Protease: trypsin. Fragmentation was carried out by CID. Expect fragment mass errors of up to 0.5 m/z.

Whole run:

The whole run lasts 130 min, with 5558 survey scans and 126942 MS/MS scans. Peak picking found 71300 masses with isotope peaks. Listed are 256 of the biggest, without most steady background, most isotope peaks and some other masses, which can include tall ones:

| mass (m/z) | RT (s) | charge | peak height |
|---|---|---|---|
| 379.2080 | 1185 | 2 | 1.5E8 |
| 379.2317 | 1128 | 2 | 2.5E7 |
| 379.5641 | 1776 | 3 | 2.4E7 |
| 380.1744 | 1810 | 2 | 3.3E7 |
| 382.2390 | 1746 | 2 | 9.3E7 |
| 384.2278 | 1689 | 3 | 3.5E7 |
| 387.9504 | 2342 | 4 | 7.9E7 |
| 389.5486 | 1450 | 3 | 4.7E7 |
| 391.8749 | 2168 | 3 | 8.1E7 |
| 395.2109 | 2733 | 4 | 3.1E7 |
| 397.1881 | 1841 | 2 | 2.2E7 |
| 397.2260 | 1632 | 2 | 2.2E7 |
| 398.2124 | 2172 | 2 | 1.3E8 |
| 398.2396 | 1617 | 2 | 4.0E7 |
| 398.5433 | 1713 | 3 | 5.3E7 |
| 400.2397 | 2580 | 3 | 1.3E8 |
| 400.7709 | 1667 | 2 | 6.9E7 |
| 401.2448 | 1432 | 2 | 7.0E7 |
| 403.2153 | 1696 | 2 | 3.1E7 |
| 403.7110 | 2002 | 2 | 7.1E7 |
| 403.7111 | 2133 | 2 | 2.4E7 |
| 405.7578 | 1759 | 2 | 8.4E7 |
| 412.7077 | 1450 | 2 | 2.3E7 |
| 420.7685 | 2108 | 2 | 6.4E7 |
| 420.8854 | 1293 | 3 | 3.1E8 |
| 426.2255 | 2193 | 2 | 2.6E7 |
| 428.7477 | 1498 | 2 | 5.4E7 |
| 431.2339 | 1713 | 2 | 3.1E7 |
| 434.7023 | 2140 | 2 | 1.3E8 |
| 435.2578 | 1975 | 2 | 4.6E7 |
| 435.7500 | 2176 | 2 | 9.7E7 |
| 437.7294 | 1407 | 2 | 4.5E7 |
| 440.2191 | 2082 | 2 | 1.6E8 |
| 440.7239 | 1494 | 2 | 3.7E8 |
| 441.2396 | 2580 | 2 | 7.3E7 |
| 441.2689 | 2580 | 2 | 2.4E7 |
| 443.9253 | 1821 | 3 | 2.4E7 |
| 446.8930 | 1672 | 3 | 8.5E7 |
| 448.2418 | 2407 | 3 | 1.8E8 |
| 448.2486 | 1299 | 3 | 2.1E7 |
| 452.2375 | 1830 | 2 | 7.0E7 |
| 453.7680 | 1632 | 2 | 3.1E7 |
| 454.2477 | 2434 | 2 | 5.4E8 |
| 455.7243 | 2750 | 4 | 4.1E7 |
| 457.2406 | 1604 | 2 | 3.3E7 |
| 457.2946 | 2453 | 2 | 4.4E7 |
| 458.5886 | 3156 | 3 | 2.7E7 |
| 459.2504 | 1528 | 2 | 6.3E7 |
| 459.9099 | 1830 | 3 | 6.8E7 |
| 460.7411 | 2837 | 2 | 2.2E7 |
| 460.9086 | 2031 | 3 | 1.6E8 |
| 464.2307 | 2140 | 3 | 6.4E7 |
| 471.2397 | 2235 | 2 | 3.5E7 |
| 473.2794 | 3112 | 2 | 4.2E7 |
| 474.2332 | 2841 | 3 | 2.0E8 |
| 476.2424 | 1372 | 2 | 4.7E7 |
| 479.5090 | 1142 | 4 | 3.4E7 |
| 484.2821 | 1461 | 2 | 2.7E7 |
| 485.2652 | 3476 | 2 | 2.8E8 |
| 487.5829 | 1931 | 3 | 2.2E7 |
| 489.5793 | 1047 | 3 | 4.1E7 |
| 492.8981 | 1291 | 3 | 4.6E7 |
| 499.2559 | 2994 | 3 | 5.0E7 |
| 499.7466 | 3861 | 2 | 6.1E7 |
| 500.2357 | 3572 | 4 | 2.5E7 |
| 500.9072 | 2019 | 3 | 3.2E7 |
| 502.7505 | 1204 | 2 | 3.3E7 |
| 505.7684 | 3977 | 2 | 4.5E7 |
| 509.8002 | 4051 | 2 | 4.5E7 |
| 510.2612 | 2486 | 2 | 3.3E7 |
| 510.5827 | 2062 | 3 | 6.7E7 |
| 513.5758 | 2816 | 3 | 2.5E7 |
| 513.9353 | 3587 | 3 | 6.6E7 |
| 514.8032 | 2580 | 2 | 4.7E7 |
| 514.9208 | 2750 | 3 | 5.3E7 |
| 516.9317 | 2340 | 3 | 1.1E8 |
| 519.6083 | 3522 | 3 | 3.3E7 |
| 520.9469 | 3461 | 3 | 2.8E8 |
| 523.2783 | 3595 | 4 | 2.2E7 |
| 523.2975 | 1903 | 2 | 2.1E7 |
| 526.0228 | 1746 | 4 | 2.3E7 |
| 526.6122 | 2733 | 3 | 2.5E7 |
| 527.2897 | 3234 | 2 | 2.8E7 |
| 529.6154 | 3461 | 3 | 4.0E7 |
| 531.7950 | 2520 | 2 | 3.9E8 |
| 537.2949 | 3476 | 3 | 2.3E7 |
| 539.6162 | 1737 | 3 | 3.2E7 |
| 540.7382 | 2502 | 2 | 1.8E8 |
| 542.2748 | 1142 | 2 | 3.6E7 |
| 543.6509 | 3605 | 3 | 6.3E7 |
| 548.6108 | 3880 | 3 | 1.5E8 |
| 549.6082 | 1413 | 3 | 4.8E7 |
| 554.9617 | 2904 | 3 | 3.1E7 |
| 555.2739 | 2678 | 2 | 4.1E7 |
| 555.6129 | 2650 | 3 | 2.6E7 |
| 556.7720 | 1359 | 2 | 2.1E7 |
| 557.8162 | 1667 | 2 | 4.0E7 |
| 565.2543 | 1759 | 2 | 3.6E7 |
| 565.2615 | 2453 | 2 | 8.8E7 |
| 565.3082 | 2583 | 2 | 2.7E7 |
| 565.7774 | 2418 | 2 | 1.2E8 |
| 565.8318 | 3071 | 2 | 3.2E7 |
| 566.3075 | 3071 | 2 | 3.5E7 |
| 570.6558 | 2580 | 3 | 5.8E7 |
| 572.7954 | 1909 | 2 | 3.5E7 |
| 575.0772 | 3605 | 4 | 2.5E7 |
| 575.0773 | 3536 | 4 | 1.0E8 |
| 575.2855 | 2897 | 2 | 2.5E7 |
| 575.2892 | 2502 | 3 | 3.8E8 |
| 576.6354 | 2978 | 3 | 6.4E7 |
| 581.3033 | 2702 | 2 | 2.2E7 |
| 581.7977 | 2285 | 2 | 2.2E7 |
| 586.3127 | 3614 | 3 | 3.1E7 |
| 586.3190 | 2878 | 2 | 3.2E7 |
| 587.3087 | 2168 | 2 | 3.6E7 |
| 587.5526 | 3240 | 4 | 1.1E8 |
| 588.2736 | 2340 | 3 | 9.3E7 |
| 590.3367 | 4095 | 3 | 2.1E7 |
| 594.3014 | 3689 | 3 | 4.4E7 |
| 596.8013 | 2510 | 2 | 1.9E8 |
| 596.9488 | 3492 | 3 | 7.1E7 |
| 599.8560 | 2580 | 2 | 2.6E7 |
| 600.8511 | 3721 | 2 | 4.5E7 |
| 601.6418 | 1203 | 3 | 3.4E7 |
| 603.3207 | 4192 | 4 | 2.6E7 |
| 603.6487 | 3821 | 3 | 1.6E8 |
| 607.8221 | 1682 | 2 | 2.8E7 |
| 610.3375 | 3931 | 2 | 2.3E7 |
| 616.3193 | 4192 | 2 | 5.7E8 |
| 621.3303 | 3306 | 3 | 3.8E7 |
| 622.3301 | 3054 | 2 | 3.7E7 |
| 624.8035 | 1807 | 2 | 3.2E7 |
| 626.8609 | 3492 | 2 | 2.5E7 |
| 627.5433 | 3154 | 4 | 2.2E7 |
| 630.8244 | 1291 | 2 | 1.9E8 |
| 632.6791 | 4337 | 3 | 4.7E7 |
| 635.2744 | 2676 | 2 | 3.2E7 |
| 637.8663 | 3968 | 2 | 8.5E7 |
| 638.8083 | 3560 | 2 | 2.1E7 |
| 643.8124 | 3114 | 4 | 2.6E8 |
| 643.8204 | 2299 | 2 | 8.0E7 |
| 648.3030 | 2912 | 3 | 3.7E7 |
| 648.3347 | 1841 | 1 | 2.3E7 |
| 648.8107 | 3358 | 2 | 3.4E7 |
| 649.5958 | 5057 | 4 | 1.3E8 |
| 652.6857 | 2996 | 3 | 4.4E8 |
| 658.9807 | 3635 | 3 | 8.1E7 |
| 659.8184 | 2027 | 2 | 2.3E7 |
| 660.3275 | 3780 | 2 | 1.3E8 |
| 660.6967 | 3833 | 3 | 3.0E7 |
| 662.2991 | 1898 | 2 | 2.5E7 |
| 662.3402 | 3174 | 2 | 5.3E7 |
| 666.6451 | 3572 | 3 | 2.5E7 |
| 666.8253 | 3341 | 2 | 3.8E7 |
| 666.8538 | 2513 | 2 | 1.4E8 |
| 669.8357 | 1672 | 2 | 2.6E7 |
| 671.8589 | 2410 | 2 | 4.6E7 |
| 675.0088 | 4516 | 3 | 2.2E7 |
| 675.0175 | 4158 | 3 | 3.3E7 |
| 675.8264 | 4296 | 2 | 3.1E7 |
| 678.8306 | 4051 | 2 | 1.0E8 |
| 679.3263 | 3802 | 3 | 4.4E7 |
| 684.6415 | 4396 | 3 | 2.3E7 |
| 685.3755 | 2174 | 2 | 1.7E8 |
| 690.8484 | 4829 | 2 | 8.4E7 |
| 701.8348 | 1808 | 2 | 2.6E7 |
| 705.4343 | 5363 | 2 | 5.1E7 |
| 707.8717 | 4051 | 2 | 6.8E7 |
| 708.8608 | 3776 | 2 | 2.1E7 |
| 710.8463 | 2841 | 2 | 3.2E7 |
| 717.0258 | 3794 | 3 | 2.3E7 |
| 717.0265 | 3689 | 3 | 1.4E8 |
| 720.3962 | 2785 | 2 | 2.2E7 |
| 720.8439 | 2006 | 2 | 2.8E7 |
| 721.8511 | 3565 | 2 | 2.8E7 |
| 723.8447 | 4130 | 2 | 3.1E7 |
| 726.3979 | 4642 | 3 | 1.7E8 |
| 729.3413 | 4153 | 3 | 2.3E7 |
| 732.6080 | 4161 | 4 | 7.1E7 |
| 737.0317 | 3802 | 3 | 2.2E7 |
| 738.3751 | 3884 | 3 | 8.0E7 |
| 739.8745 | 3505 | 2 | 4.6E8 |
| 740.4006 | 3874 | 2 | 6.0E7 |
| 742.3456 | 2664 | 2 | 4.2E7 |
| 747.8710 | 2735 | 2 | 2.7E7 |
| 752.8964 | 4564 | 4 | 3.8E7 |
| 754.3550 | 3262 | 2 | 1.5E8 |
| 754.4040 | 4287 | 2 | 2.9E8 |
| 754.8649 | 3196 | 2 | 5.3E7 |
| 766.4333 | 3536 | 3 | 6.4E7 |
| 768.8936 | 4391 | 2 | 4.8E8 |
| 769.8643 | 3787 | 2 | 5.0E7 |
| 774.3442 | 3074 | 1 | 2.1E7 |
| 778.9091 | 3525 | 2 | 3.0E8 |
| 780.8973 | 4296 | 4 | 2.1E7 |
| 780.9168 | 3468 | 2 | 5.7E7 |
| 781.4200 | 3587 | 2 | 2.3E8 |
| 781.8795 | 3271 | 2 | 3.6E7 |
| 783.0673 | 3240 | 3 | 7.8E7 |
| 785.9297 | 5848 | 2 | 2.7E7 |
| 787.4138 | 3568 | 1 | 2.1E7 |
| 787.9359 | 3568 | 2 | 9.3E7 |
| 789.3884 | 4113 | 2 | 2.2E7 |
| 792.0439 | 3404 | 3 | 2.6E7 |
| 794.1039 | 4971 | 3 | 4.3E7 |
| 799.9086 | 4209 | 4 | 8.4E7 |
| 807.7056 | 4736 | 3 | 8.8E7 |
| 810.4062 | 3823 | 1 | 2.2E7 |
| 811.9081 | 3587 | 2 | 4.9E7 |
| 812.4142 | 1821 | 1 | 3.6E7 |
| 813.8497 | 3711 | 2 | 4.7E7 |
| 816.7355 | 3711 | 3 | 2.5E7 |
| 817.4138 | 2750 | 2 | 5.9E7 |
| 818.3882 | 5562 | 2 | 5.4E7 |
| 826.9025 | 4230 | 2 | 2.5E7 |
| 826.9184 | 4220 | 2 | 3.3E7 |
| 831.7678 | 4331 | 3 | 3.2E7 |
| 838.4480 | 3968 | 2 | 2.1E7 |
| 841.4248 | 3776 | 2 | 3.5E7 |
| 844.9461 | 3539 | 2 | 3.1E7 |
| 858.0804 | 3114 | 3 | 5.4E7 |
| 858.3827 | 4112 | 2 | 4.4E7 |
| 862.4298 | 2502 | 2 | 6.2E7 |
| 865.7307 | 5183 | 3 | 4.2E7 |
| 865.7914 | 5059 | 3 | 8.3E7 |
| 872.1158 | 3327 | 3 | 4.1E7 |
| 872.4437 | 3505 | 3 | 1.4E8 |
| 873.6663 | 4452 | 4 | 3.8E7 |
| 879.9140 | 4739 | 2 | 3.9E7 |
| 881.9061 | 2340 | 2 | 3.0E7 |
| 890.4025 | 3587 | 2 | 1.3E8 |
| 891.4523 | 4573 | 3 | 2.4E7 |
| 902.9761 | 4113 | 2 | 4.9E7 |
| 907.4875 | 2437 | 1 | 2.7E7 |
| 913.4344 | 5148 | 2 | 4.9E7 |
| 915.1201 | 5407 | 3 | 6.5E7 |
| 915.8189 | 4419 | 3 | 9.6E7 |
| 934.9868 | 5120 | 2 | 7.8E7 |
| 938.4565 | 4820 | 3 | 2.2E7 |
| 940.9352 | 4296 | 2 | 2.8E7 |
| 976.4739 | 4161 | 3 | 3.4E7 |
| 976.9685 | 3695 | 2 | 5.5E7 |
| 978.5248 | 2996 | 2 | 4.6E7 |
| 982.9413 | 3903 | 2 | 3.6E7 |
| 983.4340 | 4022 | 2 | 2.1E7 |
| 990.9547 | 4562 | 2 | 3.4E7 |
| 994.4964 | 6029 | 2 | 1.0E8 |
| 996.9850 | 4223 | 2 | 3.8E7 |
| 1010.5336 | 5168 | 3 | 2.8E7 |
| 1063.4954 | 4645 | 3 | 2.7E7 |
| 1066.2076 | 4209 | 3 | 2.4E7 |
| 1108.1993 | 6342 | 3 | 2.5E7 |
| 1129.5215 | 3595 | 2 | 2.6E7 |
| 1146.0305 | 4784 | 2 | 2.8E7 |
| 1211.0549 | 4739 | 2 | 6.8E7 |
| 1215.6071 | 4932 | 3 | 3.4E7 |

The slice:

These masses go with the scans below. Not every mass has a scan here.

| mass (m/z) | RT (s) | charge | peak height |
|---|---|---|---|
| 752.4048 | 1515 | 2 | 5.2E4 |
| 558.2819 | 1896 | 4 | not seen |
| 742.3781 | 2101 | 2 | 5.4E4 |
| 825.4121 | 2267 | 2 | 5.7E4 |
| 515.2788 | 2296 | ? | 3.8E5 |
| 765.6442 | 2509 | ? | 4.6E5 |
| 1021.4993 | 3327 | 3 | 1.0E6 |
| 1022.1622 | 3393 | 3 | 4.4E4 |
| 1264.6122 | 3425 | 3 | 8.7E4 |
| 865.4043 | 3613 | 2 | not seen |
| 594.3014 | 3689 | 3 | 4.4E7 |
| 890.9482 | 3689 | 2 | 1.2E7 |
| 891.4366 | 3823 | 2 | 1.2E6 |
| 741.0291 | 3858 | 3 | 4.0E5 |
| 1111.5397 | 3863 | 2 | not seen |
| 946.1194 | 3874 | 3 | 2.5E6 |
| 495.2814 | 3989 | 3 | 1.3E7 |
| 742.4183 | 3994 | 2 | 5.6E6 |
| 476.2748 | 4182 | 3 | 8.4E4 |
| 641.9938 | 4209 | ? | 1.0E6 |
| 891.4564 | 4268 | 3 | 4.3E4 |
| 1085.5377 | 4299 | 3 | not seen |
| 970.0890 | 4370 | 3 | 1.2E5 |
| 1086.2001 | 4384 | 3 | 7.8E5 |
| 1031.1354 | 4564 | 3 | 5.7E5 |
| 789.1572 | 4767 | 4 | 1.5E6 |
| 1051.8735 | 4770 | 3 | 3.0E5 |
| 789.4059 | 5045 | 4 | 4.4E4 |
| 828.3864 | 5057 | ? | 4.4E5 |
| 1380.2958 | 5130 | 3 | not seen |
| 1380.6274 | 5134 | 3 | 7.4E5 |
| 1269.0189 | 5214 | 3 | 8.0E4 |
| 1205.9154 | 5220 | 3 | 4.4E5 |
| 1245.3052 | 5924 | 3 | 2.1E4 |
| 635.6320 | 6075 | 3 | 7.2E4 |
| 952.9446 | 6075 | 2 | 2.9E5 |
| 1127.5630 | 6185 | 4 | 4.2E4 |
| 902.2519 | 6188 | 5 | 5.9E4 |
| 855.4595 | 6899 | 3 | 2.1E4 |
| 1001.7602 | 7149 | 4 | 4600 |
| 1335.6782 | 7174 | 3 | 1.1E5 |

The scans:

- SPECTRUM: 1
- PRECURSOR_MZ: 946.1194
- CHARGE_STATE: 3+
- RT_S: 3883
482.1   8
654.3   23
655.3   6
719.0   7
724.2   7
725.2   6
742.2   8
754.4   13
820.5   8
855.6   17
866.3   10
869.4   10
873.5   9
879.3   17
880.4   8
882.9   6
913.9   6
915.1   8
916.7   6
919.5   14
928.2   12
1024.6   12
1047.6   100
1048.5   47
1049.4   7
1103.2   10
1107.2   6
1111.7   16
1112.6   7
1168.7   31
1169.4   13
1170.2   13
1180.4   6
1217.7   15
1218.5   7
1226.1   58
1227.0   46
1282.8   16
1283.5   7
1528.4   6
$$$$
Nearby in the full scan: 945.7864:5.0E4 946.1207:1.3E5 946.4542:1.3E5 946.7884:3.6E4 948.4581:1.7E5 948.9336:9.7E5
Sequences that fit:
* EAALN[Deamidated]NQPMQVMAEPSNEPAPALFHK with an M+1 precursor | good
Fragment ions:
m/z 654.3: y12++
m/z 719.0: y13++
m/z 754.4: y14++
m/z 869.4: y16++
m/z 1047.6: y19++
m/z 1111.7: y20++
m/z 1168.7: y21++
m/z 1226.1: y22++
m/z 1282.8: y23++
m/z 855.6: y23+++
m/z 879.3: y24+++
m/z 742.2: b7
m/z 1528.4: b14
m/z 913.9: b17++
m/z 482.1: b5-H2O
m/z 724.2: b7-H2O
m/z 1180.4: b11-NH3

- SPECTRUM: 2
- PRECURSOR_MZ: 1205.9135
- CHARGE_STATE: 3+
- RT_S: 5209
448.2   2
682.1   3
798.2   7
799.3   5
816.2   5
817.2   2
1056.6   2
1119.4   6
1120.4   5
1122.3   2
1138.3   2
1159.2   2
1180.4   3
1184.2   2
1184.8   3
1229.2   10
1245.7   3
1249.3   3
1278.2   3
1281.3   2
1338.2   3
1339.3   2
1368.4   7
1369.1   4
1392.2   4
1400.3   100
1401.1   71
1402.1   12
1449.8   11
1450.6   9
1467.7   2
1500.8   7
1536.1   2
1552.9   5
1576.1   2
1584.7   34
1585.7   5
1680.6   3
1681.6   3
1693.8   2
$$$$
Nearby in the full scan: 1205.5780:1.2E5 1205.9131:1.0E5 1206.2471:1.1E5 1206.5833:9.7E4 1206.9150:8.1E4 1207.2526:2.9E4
Sequences that fit:
* IGYNPATVPFVPISGWHGDNMLEPSPN[Deamidated]M[Oxidation]PWFK | tentative
* IGYNPATVPFVPISGWHGDN[Deamidated]MLEPSPNM[Oxidation]PWFK | speculative
* IGYNPATVPFVPISGWHGDNMLEPSPNM[Oxidation]PWFK with an M+1 precursor | speculative
Fragment ions for the first candidate:
m/z 1249.3: y10
m/z 1180.4: y20++
m/z 1229.2: y21++
m/z 1400.3: y24++
m/z 1449.8: y25++
m/z 1500.8: y26++
m/z 1536.1: y27++
m/z 1584.7: y28++
m/z 448.2: b4
m/z 816.2: b8
m/z 1184.2: b22++
m/z 798.2: b8-H2O
m/z 1681.6: b16-H2O
m/z 817.2: b8 isotope

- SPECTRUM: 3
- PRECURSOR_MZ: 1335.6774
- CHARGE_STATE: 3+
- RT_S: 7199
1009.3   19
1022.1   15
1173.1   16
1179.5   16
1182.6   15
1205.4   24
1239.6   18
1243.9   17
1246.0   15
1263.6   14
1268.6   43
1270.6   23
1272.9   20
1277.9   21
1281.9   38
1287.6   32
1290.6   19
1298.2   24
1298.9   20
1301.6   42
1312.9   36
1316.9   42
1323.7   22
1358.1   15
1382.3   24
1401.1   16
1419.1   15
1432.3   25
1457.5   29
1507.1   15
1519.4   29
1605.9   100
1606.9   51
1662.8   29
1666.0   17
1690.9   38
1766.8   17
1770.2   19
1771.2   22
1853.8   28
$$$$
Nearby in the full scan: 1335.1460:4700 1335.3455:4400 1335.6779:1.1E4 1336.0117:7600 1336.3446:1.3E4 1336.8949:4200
Sequences that fit:
* GSGPPAGSALPIEGVILSLQDLIGYFEPPSEELQ[Deamidated]HEEK | tentative
* GSGPPAGSALPIEGVILSLQ[Deamidated]DLIGYFEPPSEELQHEEK | speculative
The fragments leave the site open.
Fragment ions for the first candidate:
m/z 1323.7: y11
m/z 1301.6: y22++
m/z 1358.1: y23++
m/z 1605.9: y28++
m/z 1662.8: y29++
m/z 1770.2: y32++
m/z 1853.8: y34++
m/z 1316.9: y37+++
m/z 1290.6: b15
m/z 1268.6: y35+++ or b26-H2O++

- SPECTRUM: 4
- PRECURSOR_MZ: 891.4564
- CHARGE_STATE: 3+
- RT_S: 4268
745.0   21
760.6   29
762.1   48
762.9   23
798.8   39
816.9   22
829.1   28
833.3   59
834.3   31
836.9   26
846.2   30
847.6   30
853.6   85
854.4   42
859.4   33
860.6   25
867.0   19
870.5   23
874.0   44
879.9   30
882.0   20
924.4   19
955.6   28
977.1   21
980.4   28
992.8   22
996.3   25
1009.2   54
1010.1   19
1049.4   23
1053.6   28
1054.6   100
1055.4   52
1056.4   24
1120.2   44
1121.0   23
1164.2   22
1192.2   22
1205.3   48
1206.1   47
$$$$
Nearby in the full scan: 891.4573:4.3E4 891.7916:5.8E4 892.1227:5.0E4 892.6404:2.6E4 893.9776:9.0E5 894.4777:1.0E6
Sequences that fit: unassigned

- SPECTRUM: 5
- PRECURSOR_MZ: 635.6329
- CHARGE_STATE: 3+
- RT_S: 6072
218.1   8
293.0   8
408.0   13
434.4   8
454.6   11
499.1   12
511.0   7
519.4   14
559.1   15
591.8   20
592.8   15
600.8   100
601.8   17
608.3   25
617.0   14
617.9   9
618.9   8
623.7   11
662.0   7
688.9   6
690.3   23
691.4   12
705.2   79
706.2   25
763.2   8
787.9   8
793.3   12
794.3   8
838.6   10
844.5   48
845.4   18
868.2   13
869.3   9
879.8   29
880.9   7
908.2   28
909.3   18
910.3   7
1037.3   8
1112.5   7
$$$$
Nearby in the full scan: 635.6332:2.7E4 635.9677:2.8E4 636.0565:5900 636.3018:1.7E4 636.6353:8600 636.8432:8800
Sequences that fit:
* YWELIYEDSM[Oxidation]DLIAK | good
Fragment ions:
m/z 218.1: y2
m/z 559.1: y5
m/z 706.2: y6
m/z 793.3: y7
m/z 908.2: y8
m/z 454.6: y8++
m/z 1037.3: y9
m/z 519.4: y9++
m/z 600.8: y10++
m/z 705.2: b5
m/z 868.2: b6
m/z 499.1: b7++
m/z 1112.5: b8
m/z 787.9: b12++
m/z 844.5: b13++
m/z 879.8: b14++
m/z 869.3: b6 isotope
m/z 909.3: y8 isotope

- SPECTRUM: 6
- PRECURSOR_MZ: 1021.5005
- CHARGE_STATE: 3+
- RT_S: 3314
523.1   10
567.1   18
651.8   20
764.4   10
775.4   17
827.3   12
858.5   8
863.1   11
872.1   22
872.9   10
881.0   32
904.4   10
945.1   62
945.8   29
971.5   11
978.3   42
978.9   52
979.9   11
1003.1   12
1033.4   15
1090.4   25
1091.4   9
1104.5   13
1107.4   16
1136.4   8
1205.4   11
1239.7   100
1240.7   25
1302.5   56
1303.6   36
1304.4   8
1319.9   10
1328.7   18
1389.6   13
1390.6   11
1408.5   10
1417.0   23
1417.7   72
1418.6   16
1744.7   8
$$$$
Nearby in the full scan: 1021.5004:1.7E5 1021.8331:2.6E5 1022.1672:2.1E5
Sequences that fit:
* QTPEEPPKEAPPEDQSPTAEEPTGIFLK | good
Fragment ions:
m/z 775.4: y7
m/z 904.4: y8
m/z 1033.4: y9
m/z 1104.5: y10
m/z 1302.5: y12
m/z 1389.6: y13
m/z 978.3: y18++
m/z 1239.7: y23++
m/z 1417.0: y26++
m/z 945.1: y26+++
m/z 1107.4: b10
m/z 881.0: b16++
m/z 1328.7: b25++
m/z 567.1: b5-H2O
m/z 1090.4: b10-NH3
m/z 764.4: b14-H2O++
m/z 1091.4: b10-NH3 isotope
m/z 1303.6: y12 isotope
m/z 1390.6: y13 isotope

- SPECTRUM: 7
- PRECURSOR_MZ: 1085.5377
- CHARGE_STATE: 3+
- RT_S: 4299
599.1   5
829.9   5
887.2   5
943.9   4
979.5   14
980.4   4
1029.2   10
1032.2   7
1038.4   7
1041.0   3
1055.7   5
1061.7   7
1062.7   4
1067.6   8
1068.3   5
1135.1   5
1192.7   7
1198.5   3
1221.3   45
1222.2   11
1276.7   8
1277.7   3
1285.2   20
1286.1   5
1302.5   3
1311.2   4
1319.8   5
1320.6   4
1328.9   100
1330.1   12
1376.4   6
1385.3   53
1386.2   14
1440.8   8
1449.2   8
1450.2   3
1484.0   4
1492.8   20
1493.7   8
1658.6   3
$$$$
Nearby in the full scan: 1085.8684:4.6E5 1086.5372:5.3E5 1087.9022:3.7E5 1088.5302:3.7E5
Sequences that fit:
* AAQSQLSQGDLVVAIDGVNTDTMTHLEAQNK | good
Fragment ions:
m/z 1658.6: y15
m/z 829.9: y15++
m/z 943.9: y17++
m/z 979.5: y18++
m/z 1029.2: y19++
m/z 1135.1: y21++
m/z 1192.7: y22++
m/z 1221.3: y23++
m/z 1285.2: y24++
m/z 1328.9: y25++
m/z 1385.3: y26++
m/z 1449.2: y27++
m/z 1492.8: y28++
m/z 1038.4: y29+++
m/z 599.1: b6
m/z 1198.5: b12
m/z 1319.8: y25-H2O++

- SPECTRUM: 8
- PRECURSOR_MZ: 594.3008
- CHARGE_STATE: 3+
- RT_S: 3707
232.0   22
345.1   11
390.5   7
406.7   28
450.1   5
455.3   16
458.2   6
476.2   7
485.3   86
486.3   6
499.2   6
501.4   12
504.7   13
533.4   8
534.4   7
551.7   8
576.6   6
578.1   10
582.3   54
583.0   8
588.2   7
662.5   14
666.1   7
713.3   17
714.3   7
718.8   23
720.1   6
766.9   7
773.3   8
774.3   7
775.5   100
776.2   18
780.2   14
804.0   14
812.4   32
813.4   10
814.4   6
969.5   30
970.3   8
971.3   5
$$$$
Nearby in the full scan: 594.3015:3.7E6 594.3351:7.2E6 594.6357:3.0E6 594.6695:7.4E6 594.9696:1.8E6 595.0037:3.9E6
Sequences that fit:
* KQFLEELLTTQC[Carbamidomethyl]DR | good
Fragment ions:
m/z 450.1: y3
m/z 578.1: y4
m/z 780.2: y6
m/z 390.5: y6++
m/z 775.5: b6
m/z 501.4: b8++
m/z 551.7: b9++
m/z 804.0: b13++
m/z 499.2: b4-H2O

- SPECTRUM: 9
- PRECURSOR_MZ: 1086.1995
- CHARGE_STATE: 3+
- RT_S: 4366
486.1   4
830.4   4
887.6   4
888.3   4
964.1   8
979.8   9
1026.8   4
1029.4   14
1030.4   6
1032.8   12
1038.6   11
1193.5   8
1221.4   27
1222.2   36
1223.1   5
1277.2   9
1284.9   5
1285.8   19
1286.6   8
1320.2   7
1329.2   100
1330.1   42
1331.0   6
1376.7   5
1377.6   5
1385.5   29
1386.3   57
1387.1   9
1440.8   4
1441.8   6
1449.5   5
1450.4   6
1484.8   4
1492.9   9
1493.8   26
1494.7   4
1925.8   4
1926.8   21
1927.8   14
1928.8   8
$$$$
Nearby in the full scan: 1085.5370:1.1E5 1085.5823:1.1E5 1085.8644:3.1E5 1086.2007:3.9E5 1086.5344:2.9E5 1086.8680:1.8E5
Sequences that fit:
* AAQSQLSQGDLVVAIDGVNTDTMTHLEAQ[Deamidated]NK with an M+1 precursor | fair
Fragment ions:
m/z 830.4: y15++
m/z 888.3: y16++
m/z 979.8: y18++
m/z 1029.4: y19++
m/z 1193.5: y22++
m/z 1221.4: y23++
m/z 1285.8: y24++
m/z 1329.2: y25++
m/z 1385.5: y26++
m/z 1449.5: y27++
m/z 1492.9: y28++
m/z 1038.6: y29+++
m/z 486.1: b5
m/z 1277.2: b25++
m/z 1320.2: y25-H2O++
m/z 1376.7: y26-H2O++
m/z 1440.8: y27-H2O++

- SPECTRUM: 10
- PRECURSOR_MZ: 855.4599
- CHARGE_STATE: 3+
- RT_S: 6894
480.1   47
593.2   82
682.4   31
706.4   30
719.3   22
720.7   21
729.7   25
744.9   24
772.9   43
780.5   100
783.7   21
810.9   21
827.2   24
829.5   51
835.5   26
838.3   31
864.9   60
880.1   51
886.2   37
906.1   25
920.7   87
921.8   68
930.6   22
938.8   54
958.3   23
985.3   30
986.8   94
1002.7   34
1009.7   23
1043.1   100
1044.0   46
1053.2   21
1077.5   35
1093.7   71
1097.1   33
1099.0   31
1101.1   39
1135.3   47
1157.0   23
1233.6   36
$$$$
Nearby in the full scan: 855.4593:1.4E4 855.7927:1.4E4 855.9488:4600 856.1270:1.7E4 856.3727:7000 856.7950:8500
Sequences that fit:
* VGYTPGVLTDATAELAVSLLLTTCR | tentative
Fragment ions:
m/z 480.1: y4
m/z 593.2: y5
m/z 706.4: y6
m/z 1233.6: y24++
m/z 744.9: b15++
m/z 780.5: b16++
m/z 986.8: b20++
m/z 1043.1: b21++
m/z 1093.7: b22++

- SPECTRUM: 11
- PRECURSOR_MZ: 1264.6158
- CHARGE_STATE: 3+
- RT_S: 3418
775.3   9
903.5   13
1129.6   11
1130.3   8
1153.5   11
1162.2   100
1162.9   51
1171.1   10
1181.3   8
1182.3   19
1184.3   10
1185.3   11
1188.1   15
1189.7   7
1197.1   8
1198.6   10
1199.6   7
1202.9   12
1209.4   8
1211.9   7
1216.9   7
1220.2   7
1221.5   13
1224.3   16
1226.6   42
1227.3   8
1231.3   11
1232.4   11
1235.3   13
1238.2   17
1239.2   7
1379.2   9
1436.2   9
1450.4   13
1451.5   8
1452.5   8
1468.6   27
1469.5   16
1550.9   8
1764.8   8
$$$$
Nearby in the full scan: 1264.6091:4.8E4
Sequences that fit:
* ETPSC[Carbamidomethyl]PKPVQDTQPPESPVENSEQLLQTNSGAVAR with an M+1 precursor | tentative
Fragment ions:
m/z 775.3: y8
m/z 903.5: y9
m/z 1129.6: y11
m/z 1162.2: y22++
m/z 1468.6: b13
m/z 1202.9: b22++
m/z 1216.9: y23-H2O++
m/z 1379.2: b25-H2O++
m/z 1153.5: y22-NH3++ or y22-H2O++
m/z 1221.5: b11-H2O or y34+++
m/z 1764.8: b33-NH3++ or b33-H2O++
m/z 1469.5: b13 isotope

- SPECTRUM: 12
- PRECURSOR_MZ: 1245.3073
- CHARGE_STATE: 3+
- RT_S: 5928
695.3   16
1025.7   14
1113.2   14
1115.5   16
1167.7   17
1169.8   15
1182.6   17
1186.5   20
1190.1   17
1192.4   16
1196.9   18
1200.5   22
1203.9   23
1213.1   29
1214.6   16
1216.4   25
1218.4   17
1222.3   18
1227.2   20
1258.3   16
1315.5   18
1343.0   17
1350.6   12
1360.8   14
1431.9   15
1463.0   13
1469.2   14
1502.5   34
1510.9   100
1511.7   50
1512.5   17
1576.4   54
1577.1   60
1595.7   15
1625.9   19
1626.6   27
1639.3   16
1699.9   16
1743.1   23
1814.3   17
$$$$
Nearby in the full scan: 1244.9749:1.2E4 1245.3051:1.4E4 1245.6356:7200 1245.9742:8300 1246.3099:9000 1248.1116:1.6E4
Sequences that fit:
* TFSFVMPSLVDEIALDKDDLGLITSSQSAAYAISK with an M+1 precursor | tentative
Fragment ions:
m/z 1025.7: y10
m/z 1510.9: y29++
m/z 1576.4: y30++
m/z 1625.9: y31++
m/z 1699.9: y32++
m/z 1743.1: y33++
m/z 1577.1: b30++
m/z 695.3: b6-H2O or y20+++

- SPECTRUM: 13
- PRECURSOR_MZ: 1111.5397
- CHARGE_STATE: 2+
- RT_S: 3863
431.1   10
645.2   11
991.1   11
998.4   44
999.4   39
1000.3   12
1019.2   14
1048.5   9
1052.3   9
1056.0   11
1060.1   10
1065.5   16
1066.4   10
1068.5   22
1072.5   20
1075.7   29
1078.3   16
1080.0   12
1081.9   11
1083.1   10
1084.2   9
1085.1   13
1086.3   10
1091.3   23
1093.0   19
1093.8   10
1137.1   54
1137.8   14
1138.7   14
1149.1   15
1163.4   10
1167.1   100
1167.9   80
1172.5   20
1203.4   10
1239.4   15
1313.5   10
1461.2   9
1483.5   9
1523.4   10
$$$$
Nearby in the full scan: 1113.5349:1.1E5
Sequences that fit: not identified

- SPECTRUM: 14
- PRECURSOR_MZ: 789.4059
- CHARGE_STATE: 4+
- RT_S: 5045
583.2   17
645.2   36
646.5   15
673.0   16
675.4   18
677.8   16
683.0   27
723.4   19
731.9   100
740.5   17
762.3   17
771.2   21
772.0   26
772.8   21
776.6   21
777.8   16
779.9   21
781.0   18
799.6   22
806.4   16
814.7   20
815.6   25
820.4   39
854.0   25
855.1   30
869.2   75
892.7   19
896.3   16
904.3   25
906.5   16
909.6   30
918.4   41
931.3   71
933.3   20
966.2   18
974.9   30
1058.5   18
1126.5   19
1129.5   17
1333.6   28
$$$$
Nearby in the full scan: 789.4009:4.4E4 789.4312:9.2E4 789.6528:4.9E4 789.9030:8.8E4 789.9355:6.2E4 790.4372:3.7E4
Sequences that fit:
* TNFDAFPDKVAIQLNDTHPSLAIPELMR with an M+1 precursor | fair
* TNFDAFPDKVAIQ[Deamidated]LNDTHPSLAIPELMR | speculative
* TNFDAFPDKVAIQLN[Deamidated]DTHPSLAIPELMR | speculative
Fragment ions for the first candidate:
m/z 645.2: y5
m/z 1126.5: y10
m/z 683.0: y12++
m/z 854.0: y15++
m/z 918.4: y16++
m/z 974.9: y17++
m/z 820.4: y22+++
m/z 869.2: y23+++
m/z 931.3: y25+++
m/z 799.6: b22+++
m/z 772.0: b14-H2O++
m/z 740.5: y13++ or y6-H2O

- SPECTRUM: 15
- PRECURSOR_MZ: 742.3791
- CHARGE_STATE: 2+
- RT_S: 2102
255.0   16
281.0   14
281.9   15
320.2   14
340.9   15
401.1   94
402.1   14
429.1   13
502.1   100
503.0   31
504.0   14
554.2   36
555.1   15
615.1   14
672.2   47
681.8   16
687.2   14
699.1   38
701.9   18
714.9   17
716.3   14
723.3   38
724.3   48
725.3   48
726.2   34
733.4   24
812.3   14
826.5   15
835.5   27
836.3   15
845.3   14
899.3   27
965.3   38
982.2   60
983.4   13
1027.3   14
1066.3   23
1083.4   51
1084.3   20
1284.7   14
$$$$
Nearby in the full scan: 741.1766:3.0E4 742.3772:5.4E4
Sequences that fit:
* AQEQQNLGLTPER | firm
Fragment ions:
m/z 401.1: y3
m/z 502.1: y4
m/z 615.1: y5
m/z 672.2: y6
m/z 899.3: y8
m/z 1027.3: y9
m/z 1284.7: y11
m/z 699.1: b6
m/z 812.3: b7
m/z 982.2: b9
m/z 1083.4: b10
m/z 965.3: b9-NH3
m/z 1066.3: b10-NH3
m/z 429.1: a4
m/z 733.4: precursor-H2O++
m/z 402.1: y3 isotope
m/z 503.0: y4 isotope
m/z 983.4: b9 isotope
m/z 1084.3: b10 isotope

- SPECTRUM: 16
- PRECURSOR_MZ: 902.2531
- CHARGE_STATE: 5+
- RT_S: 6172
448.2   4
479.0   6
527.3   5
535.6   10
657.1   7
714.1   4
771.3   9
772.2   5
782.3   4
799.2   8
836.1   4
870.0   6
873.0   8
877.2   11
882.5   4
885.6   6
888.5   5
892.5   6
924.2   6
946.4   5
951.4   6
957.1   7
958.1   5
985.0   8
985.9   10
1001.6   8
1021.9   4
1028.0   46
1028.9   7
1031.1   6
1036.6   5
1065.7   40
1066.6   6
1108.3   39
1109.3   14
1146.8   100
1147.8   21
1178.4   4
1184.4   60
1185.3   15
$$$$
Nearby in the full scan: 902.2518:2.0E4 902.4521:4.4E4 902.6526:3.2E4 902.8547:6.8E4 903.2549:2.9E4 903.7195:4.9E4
Sequences that fit:
* RAAPFNNWLDGAIEDLQDVWLVHSVEETQSLLTAHEQFK | good
Fragment ions:
m/z 985.0: y25+++
m/z 1028.0: y26+++
m/z 1065.7: y27+++
m/z 1108.3: y29+++
m/z 1146.8: y30+++
m/z 1184.4: y31+++
m/z 771.3: b7
m/z 957.1: b8
m/z 479.0: b8++
m/z 535.6: b9++
m/z 772.2: b7 isotope
m/z 958.1: b8 isotope

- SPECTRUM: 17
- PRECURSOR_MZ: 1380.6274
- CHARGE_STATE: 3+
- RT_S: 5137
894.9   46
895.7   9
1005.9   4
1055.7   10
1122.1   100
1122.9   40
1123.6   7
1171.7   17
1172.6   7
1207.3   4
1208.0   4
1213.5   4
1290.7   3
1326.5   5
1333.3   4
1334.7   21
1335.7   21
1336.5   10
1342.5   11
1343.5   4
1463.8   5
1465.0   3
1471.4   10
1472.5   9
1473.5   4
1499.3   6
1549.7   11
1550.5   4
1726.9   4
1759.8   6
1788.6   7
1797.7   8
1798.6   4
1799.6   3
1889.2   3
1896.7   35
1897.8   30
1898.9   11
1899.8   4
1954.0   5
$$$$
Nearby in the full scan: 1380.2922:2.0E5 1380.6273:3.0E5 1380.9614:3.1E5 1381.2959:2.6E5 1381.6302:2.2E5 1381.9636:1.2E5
Sequences that fit:
* LGLGIDEDEVTAEEPSAAVPDEIPPLEGDEDASRMEEVD with an M+1 precursor | tentative
Fragment ions:
m/z 1788.6: y16
m/z 894.9: y16++
m/z 1122.1: y20++
m/z 1171.7: y21++
m/z 1334.7: y25++
m/z 1499.3: y28++
m/z 1549.7: y29++
m/z 1213.5: b12
m/z 1342.5: b13
m/z 1797.7: b18
m/z 1896.7: b19
m/z 1889.2: b36++
m/z 1550.5: b15-H2O
m/z 1471.4: b14 or b29-H2O++
m/z 1343.5: b13 isotope
m/z 1798.6: b18 isotope
m/z 1897.8: b19 isotope

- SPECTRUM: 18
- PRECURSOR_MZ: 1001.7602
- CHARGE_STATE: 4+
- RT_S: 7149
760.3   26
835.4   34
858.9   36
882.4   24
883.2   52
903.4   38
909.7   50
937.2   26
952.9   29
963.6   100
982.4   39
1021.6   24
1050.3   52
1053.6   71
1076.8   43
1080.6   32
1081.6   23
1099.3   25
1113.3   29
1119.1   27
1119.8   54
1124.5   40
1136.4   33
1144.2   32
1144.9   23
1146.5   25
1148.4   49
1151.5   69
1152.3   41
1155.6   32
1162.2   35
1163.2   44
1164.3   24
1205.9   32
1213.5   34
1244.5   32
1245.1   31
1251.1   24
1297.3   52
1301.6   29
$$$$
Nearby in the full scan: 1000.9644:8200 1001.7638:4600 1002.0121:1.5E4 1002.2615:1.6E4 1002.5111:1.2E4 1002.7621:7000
Sequences that fit:
* GSGPPAGSALPIEGVILSLQDLIGYFEPPSEELQHEEK | tentative
Fragment ions:
m/z 1144.9: y19++
m/z 1244.5: y21++
m/z 1301.6: y22++
m/z 858.9: b19++
m/z 1113.3: b24-H2O++

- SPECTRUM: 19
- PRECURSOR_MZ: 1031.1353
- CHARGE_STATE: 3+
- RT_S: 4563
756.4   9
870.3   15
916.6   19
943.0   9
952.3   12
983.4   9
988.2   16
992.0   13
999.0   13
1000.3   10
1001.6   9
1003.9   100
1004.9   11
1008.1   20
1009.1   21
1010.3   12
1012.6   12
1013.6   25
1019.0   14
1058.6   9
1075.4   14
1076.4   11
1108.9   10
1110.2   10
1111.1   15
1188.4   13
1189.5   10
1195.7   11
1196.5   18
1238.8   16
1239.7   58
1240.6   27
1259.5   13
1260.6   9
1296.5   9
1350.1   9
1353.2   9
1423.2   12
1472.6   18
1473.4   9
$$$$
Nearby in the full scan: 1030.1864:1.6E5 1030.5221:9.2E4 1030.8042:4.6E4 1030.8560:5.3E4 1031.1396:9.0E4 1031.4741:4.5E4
Sequences that fit:
* M[Oxidation]KEEEVEALLAGQEDSN[Deamidated]GC[Carbamidomethyl]INYEAFVK with an M+1 precursor | fair
Fragment ions:
m/z 756.4: y6
m/z 870.3: y7
m/z 983.4: y8
m/z 916.6: y16++
m/z 952.3: y17++
m/z 1075.4: b9
m/z 1188.4: b10
m/z 1259.5: b11
m/z 1111.1: b20++
m/z 1423.2: b25++
m/z 1472.6: b26++ or y26++
m/z 1076.4: b9 isotope
m/z 1189.5: b10 isotope
m/z 1260.6: b11 isotope

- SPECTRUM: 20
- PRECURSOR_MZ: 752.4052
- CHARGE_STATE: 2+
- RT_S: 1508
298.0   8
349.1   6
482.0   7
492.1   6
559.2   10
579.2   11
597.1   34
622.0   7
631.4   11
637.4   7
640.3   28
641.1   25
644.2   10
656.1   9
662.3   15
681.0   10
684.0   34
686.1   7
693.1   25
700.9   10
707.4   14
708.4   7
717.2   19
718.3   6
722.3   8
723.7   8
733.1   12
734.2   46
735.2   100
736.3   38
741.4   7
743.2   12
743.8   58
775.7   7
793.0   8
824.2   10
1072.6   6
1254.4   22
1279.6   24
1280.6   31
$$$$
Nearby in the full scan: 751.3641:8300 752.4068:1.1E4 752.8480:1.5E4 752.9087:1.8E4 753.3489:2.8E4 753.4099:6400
Sequences that fit:
* HSPSIHQSVVAVSR | fair
Fragment ions:
m/z 717.2: y7
m/z 492.1: y9++
m/z 1279.6: y12
m/z 640.3: y12++
m/z 684.0: y13++
m/z 1072.6: b10
m/z 622.0: b12++
m/z 631.4: a6 or y12-H2O++
m/z 743.8: precursor-H2O++
m/z 718.3: y7 isotope

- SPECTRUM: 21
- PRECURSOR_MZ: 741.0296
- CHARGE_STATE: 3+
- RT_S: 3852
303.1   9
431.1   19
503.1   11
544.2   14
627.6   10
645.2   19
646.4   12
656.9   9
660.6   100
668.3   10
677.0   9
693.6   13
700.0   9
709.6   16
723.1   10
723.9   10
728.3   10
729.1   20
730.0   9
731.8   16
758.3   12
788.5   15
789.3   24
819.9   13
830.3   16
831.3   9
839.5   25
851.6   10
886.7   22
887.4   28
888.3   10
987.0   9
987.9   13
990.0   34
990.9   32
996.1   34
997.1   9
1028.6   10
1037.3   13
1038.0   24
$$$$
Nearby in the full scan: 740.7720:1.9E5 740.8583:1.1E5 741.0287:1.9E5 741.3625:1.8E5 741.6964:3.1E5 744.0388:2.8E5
Sequences that fit:
* VMVATQQEMMDAQLTLQQR | good
Fragment ions:
m/z 303.1: y2
m/z 431.1: y3
m/z 544.2: y4
m/z 645.2: y5
m/z 996.1: y17++
m/z 887.4: b8
m/z 789.3: b14++
m/z 839.5: b15++
m/z 830.3: b15-H2O++
m/z 668.3: b12++ or y11++
m/z 758.3: y6 or b7
m/z 888.3: b8 isotope

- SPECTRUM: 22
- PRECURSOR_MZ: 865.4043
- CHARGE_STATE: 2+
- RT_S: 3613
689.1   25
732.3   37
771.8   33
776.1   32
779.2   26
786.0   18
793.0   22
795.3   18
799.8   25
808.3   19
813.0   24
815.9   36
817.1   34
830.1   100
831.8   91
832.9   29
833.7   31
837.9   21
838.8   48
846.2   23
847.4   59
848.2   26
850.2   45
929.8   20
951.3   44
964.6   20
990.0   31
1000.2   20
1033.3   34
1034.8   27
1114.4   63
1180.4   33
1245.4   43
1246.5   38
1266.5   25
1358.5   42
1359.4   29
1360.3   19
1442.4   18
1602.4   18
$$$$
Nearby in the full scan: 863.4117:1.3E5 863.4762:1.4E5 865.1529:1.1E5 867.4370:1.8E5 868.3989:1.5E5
Sequences that fit:
* KGADIMYTGTLDCWR | firm
Fragment ions:
m/z 850.2: y7
m/z 951.3: y8
m/z 1114.4: y9
m/z 1245.4: y10
m/z 1358.5: y11
m/z 779.2: b7
m/z 1266.5: b12
m/z 1246.5: y10 isotope
m/z 1359.4: y11 isotope

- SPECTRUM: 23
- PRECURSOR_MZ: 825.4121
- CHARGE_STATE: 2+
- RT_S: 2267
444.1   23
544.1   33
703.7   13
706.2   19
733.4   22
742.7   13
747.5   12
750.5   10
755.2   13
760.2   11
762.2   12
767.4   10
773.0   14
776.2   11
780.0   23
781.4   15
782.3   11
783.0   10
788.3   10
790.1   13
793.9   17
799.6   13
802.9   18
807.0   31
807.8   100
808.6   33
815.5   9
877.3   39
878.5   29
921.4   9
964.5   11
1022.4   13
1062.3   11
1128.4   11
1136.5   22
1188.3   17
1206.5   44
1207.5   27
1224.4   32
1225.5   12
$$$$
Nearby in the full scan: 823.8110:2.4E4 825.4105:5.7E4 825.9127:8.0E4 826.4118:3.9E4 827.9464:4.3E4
Sequences that fit:
* SPGPSPYSPPPAAPEAK | good
Fragment ions:
m/z 444.1: y4
m/z 877.3: y9
m/z 964.5: y10
m/z 1224.4: y12
m/z 733.4: y15++
m/z 1206.5: b13
m/z 762.2: y8-H2O
m/z 755.2: b8-H2O
m/z 1225.5: y12 isotope

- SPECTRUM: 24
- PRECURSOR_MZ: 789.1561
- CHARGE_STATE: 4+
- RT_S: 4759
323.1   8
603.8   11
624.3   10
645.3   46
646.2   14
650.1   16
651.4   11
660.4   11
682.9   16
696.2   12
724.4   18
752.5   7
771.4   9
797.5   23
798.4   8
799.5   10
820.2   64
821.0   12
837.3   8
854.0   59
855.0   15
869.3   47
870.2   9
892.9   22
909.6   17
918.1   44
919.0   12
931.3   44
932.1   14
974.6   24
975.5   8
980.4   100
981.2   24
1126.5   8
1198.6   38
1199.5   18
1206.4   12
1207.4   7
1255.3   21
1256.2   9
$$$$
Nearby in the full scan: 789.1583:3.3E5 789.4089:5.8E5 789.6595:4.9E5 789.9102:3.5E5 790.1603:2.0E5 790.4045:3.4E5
Sequences that fit:
* TNFDAFPDKVAIQLNDTHPSLAIPELMR | good
Fragment ions:
m/z 645.3: y5
m/z 323.1: y5++
m/z 1126.5: y10
m/z 682.9: y12++
m/z 797.5: y14++
m/z 854.0: y15++
m/z 918.1: y16++
m/z 974.6: y17++
m/z 650.1: y17+++
m/z 820.2: y22+++
m/z 892.9: y24+++
m/z 931.3: y25+++
m/z 980.4: y26+++
m/z 696.2: b6
m/z 1206.4: b11
m/z 603.8: b11++
m/z 660.4: b12++
m/z 724.4: b13++
m/z 1198.6: b22++
m/z 799.5: b22+++
m/z 1255.3: b23++
m/z 869.3: y23+++ or b24+++
m/z 646.2: y5 isotope
m/z 1207.4: b11 isotope

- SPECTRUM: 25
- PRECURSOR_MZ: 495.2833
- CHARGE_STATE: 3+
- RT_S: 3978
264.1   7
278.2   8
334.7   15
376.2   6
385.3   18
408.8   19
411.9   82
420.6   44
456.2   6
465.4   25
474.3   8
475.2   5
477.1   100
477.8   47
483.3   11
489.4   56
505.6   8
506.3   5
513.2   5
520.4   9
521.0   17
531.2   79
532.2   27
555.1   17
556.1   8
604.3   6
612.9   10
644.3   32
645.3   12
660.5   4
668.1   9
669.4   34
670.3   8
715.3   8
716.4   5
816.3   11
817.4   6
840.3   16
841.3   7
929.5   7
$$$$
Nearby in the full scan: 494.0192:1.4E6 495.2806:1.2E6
Sequences that fit:
* HGC[Carbamidomethyl]TVLTALGTILK | firm
Fragment ions:
m/z 474.3: y4
m/z 531.2: y5
m/z 644.3: y6
m/z 715.3: y7
m/z 816.3: y8
m/z 408.8: y8++
m/z 929.5: y9
m/z 465.4: y9++
m/z 555.1: b5
m/z 278.2: b5++
m/z 668.1: b6
m/z 334.7: b6++
m/z 385.3: b7++
m/z 840.3: b8
m/z 420.6: b8++
m/z 477.1: b9++
m/z 612.9: b12++
m/z 669.4: b13++
m/z 513.2: y5-H2O
m/z 376.2: b7-H2O++
m/z 411.9: b8-H2O++
m/z 489.4: precursor-H2O+++
m/z 532.2: y5 isotope
m/z 716.4: y7 isotope
m/z 817.4: y8 isotope
m/z 841.3: b8 isotope

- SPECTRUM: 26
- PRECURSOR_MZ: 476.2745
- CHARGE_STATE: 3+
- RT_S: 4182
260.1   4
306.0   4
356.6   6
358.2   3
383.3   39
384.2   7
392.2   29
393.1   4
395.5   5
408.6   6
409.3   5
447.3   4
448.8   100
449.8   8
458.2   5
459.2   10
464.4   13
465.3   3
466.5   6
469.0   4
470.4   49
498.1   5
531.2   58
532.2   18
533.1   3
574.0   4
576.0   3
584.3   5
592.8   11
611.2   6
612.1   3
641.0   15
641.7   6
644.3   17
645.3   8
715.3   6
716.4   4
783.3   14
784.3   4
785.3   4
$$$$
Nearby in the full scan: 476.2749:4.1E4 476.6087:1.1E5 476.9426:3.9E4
Compared with scan 25, this peptide measures about 57.03 Da lighter. Shared peaks include scan 25's y5, y6, y7 and y8++. Moved by the same mass, divided by the ion's charge: that scan's b5 to 498.1, b6 to 611.2, b6++ to 306.0, b7++ to 356.6, b8 to 783.3.
Sequences that fit:
* HGCTVLTALGTILK | firm
Fragment ions:
m/z 260.1: y2
m/z 531.2: y5
m/z 644.3: y6
m/z 715.3: y7
m/z 358.2: y7++
m/z 408.6: y8++
m/z 498.1: b5
m/z 611.2: b6
m/z 306.0: b6++
m/z 356.6: b7++
m/z 783.3: b8
m/z 392.2: b8++
m/z 448.8: b9++
m/z 584.3: b12++
m/z 641.0: b13++
m/z 383.3: b8-H2O++
m/z 470.4: precursor-H2O+++
m/z 532.2: y5 isotope
m/z 784.3: b8 isotope

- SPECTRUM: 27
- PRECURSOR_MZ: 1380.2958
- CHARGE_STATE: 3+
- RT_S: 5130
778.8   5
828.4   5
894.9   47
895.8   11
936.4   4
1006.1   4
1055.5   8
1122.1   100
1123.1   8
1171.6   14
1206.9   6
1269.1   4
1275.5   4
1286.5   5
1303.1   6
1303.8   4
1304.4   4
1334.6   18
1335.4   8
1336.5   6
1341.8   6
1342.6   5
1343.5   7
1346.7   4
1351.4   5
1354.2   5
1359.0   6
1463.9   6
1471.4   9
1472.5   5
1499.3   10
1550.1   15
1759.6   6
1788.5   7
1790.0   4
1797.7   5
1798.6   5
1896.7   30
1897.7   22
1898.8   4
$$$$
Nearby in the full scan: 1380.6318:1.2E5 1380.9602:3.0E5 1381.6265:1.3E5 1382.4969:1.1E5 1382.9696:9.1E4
Sequences that fit:
* LGLGIDEDEVTAEEPSAAVPDEIPPLEGDEDASRMEEVD | good
Fragment ions:
m/z 936.4: y8
m/z 1788.5: y16
m/z 894.9: y16++
m/z 1122.1: y20++
m/z 1171.6: y21++
m/z 1206.9: y22++
m/z 1334.6: y25++
m/z 1499.3: y28++
m/z 1550.1: y29++
m/z 1342.6: b13
m/z 1471.4: b14
m/z 1797.7: b18
m/z 1896.7: b19
m/z 1055.5: b21++
m/z 1472.5: b14 isotope
m/z 1798.6: b18 isotope
m/z 1897.7: b19 isotope

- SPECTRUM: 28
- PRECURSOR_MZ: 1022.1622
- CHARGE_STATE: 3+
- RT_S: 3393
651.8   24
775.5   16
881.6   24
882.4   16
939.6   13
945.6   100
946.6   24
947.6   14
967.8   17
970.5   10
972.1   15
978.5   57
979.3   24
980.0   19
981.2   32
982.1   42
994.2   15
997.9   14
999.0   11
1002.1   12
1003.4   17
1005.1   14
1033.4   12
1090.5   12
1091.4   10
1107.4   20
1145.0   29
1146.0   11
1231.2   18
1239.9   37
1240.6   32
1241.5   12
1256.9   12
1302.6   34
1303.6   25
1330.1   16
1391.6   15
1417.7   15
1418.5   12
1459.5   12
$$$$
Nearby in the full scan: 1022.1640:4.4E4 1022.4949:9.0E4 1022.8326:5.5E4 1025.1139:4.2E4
Sequences that fit:
* Q[Deamidated]TPEEPPKEAPPEDQSPTAEEPTGIFLK with an M+1 precursor | tentative
* QTPEEPPKEAPPEDQ[Deamidated]SPTAEEPTGIFLK with an M+1 precursor | speculative
Fragment ions for the first candidate:
m/z 775.5: y7
m/z 1033.4: y9
m/z 978.5: y18++
m/z 1239.9: y23++
m/z 945.6: y26+++
m/z 1145.0: b21++
m/z 1090.5: b10-H2O
m/z 651.8: b12++ or y12++
m/z 881.6: y16++ or b16++
m/z 1302.6: y12 or b12
m/z 1091.4: b10-H2O isotope

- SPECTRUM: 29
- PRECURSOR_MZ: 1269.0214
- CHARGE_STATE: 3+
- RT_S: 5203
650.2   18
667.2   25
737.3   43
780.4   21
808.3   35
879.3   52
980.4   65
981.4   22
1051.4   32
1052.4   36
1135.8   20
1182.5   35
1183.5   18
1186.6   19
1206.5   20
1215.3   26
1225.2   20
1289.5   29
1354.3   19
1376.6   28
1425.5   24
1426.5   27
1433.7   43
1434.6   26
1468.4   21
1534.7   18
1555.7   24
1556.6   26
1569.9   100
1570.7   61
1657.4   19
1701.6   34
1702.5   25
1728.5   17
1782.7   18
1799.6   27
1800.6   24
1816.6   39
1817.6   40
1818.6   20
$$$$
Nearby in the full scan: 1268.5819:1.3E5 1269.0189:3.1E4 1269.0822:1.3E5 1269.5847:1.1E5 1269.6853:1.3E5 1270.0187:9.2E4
Sequences that fit:
* LPPGVDPAAVTSALSPEGVLSIQATPASAQAQLPSPPAAK | tentative
Fragment ions:
m/z 667.2: y7
m/z 780.4: y8
m/z 1433.7: y15
m/z 1534.7: y16
m/z 1215.3: y25++
m/z 1289.5: b14
m/z 1376.6: b15
m/z 737.3: b16++
m/z 980.4: b21++
m/z 1186.6: b25++
m/z 1569.9: b33++
m/z 650.2: y7-NH3
m/z 1701.6: b36-H2O++
m/z 1206.5: y25-NH3++ or y25-H2O++
m/z 1434.6: y15 isotope

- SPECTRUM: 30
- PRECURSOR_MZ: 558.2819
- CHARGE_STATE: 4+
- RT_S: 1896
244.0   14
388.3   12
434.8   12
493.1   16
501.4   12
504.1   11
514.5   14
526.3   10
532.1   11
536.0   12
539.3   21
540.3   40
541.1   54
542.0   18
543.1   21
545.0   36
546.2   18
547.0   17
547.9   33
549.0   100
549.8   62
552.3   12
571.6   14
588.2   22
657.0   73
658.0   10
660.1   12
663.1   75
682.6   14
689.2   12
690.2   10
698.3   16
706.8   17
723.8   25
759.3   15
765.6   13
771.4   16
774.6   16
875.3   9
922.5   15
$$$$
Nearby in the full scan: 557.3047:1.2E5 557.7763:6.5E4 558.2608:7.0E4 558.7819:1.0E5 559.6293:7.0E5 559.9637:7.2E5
Sequences that fit:
* NEPEVAKPHSPPEETSISGPK | good
Fragment ions:
m/z 388.3: y4
m/z 501.4: y5
m/z 588.2: y6
m/z 689.2: y7
m/z 545.0: b10++
m/z 706.8: b13++
m/z 771.4: b14++
m/z 244.0: y2 or b2
m/z 663.1: y19+++ or b19+++

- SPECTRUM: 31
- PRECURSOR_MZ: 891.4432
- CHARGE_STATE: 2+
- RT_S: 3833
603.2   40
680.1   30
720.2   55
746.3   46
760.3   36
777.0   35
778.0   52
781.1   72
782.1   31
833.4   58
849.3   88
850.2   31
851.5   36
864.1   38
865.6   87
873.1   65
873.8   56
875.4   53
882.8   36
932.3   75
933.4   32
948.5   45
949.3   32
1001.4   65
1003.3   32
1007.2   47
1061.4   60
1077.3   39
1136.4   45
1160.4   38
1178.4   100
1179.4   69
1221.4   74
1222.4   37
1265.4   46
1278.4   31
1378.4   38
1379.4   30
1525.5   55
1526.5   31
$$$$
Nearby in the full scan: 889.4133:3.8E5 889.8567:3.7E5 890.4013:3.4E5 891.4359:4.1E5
Sequences that fit:
* KQFLEELLTTQ[Deamidated]C[Carbamidomethyl]DR | good
Fragment ions:
m/z 680.1: y5
m/z 781.1: y6
m/z 1136.4: y9
m/z 1265.4: y10
m/z 1378.4: y11
m/z 1525.5: y12
m/z 1001.4: b8
m/z 782.1: y6 isotope
m/z 1379.4: y11 isotope
m/z 1526.5: y12 isotope

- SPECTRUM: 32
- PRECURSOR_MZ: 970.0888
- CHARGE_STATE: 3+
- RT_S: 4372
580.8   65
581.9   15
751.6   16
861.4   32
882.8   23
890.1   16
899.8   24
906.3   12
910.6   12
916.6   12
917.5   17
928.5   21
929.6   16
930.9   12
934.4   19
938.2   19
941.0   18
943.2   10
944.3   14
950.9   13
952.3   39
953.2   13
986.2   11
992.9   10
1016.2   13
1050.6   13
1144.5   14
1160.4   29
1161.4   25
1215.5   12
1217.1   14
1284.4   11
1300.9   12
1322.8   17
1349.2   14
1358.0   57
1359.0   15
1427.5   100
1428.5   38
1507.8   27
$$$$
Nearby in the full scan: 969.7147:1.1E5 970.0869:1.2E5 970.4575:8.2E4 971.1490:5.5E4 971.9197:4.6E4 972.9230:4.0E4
Sequences that fit:
* DWGEAAEAEDLGYGGGQGPLDQC[Carbamidomethyl]QDLR with an M+1 precursor | tentative
Fragment ions:
m/z 934.4: y7
m/z 1144.5: y9
m/z 917.5: y17++
m/z 882.8: b18++
m/z 930.9: b19++
m/z 1358.0: b26-H2O++

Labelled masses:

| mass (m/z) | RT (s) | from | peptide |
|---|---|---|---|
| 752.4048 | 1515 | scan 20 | HSPSIHQSVVAVSR (uncertain) |
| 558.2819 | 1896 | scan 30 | NEPEVAKPHSPPEETSISGPK |
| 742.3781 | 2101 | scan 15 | AQEQQNLGLTPER |
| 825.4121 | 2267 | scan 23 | SPGPSPYSPPPAAPEAK |
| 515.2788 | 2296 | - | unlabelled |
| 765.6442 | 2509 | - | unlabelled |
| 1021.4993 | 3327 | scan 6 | QTPEEPPKEAPPEDQSPTAEEPTGIFLK |
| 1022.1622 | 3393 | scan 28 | Q[Deamidated]TPEEPPKEAPPEDQSPTAEEPTGIFLK with an M+1 precursor (uncertain) |
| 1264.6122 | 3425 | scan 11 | ETPSC[Carbamidomethyl]PKPVQDTQPPESPVENSEQLLQTNSGAVAR with an M+1 precursor (uncertain) |
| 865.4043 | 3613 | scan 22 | KGADIMYTGTLDCWR |
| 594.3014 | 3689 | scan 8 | KQFLEELLTTQC[Carbamidomethyl]DR |
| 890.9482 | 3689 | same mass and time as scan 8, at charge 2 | KQFLEELLTTQC[Carbamidomethyl]DR |
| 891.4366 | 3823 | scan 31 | KQFLEELLTTQ[Deamidated]C[Carbamidomethyl]DR |
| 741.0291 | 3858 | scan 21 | VMVATQQEMMDAQLTLQQR |
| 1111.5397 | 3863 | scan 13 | unlabelled |
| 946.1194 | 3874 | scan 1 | EAALN[Deamidated]NQPMQVMAEPSNEPAPALFHK with an M+1 precursor |
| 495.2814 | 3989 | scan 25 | HGC[Carbamidomethyl]TVLTALGTILK |
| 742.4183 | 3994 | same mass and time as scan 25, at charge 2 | HGC[Carbamidomethyl]TVLTALGTILK |
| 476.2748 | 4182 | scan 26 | HGCTVLTALGTILK |
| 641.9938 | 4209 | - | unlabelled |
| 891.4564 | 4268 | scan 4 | unlabelled |
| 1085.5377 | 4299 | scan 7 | AAQSQLSQGDLVVAIDGVNTDTMTHLEAQNK |
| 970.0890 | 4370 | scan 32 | DWGEAAEAEDLGYGGGQGPLDQC[Carbamidomethyl]QDLR with an M+1 precursor (uncertain) |
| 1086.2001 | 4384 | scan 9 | AAQSQLSQGDLVVAIDGVNTDTMTHLEAQ[Deamidated]NK with an M+1 precursor (uncertain) |
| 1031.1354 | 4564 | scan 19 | M[Oxidation]KEEEVEALLAGQEDSN[Deamidated]GC[Carbamidomethyl]INYEAFVK with an M+1 precursor (uncertain) |
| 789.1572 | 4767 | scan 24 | TNFDAFPDKVAIQLNDTHPSLAIPELMR |
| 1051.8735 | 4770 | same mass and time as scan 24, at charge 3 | TNFDAFPDKVAIQLNDTHPSLAIPELMR |
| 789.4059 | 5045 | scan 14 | TNFDAFPDKVAIQLNDTHPSLAIPELMR with an M+1 precursor (modification uncertain) |
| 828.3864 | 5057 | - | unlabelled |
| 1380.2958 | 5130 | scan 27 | LGLGIDEDEVTAEEPSAAVPDEIPPLEGDEDASRMEEVD |
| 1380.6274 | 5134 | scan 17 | LGLGIDEDEVTAEEPSAAVPDEIPPLEGDEDASRMEEVD with an M+1 precursor (only a guess) |
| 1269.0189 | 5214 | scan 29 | LPPGVDPAAVTSALSPEGVLSIQATPASAQAQLPSPPAAK (uncertain) |
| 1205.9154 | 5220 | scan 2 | IGYNPATVPFVPISGWHGDNMLEPSPN[Deamidated]M[Oxidation]PWFK (only a guess) |
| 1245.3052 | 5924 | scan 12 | TFSFVMPSLVDEIALDKDDLGLITSSQSAAYAISK with an M+1 precursor (uncertain) |
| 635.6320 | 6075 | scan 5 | YWELIYEDSM[Oxidation]DLIAK |
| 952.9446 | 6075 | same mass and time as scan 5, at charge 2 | YWELIYEDSM[Oxidation]DLIAK |
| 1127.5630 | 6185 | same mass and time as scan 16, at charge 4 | RAAPFNNWLDGAIEDLQDVWLVHSVEETQSLLTAHEQFK |
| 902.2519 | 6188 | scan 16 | RAAPFNNWLDGAIEDLQDVWLVHSVEETQSLLTAHEQFK |
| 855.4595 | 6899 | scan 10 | VGYTPGVLTDATAELAVSLLLTTCR (uncertain) |
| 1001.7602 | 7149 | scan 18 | GSGPPAGSALPIEGVILSLQDLIGYFEPPSEELQHEEK (uncertain) |
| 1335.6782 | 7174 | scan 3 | GSGPPAGSALPIEGVILSLQDLIGYFEPPSEELQ[Deamidated]HEEK (only a guess) |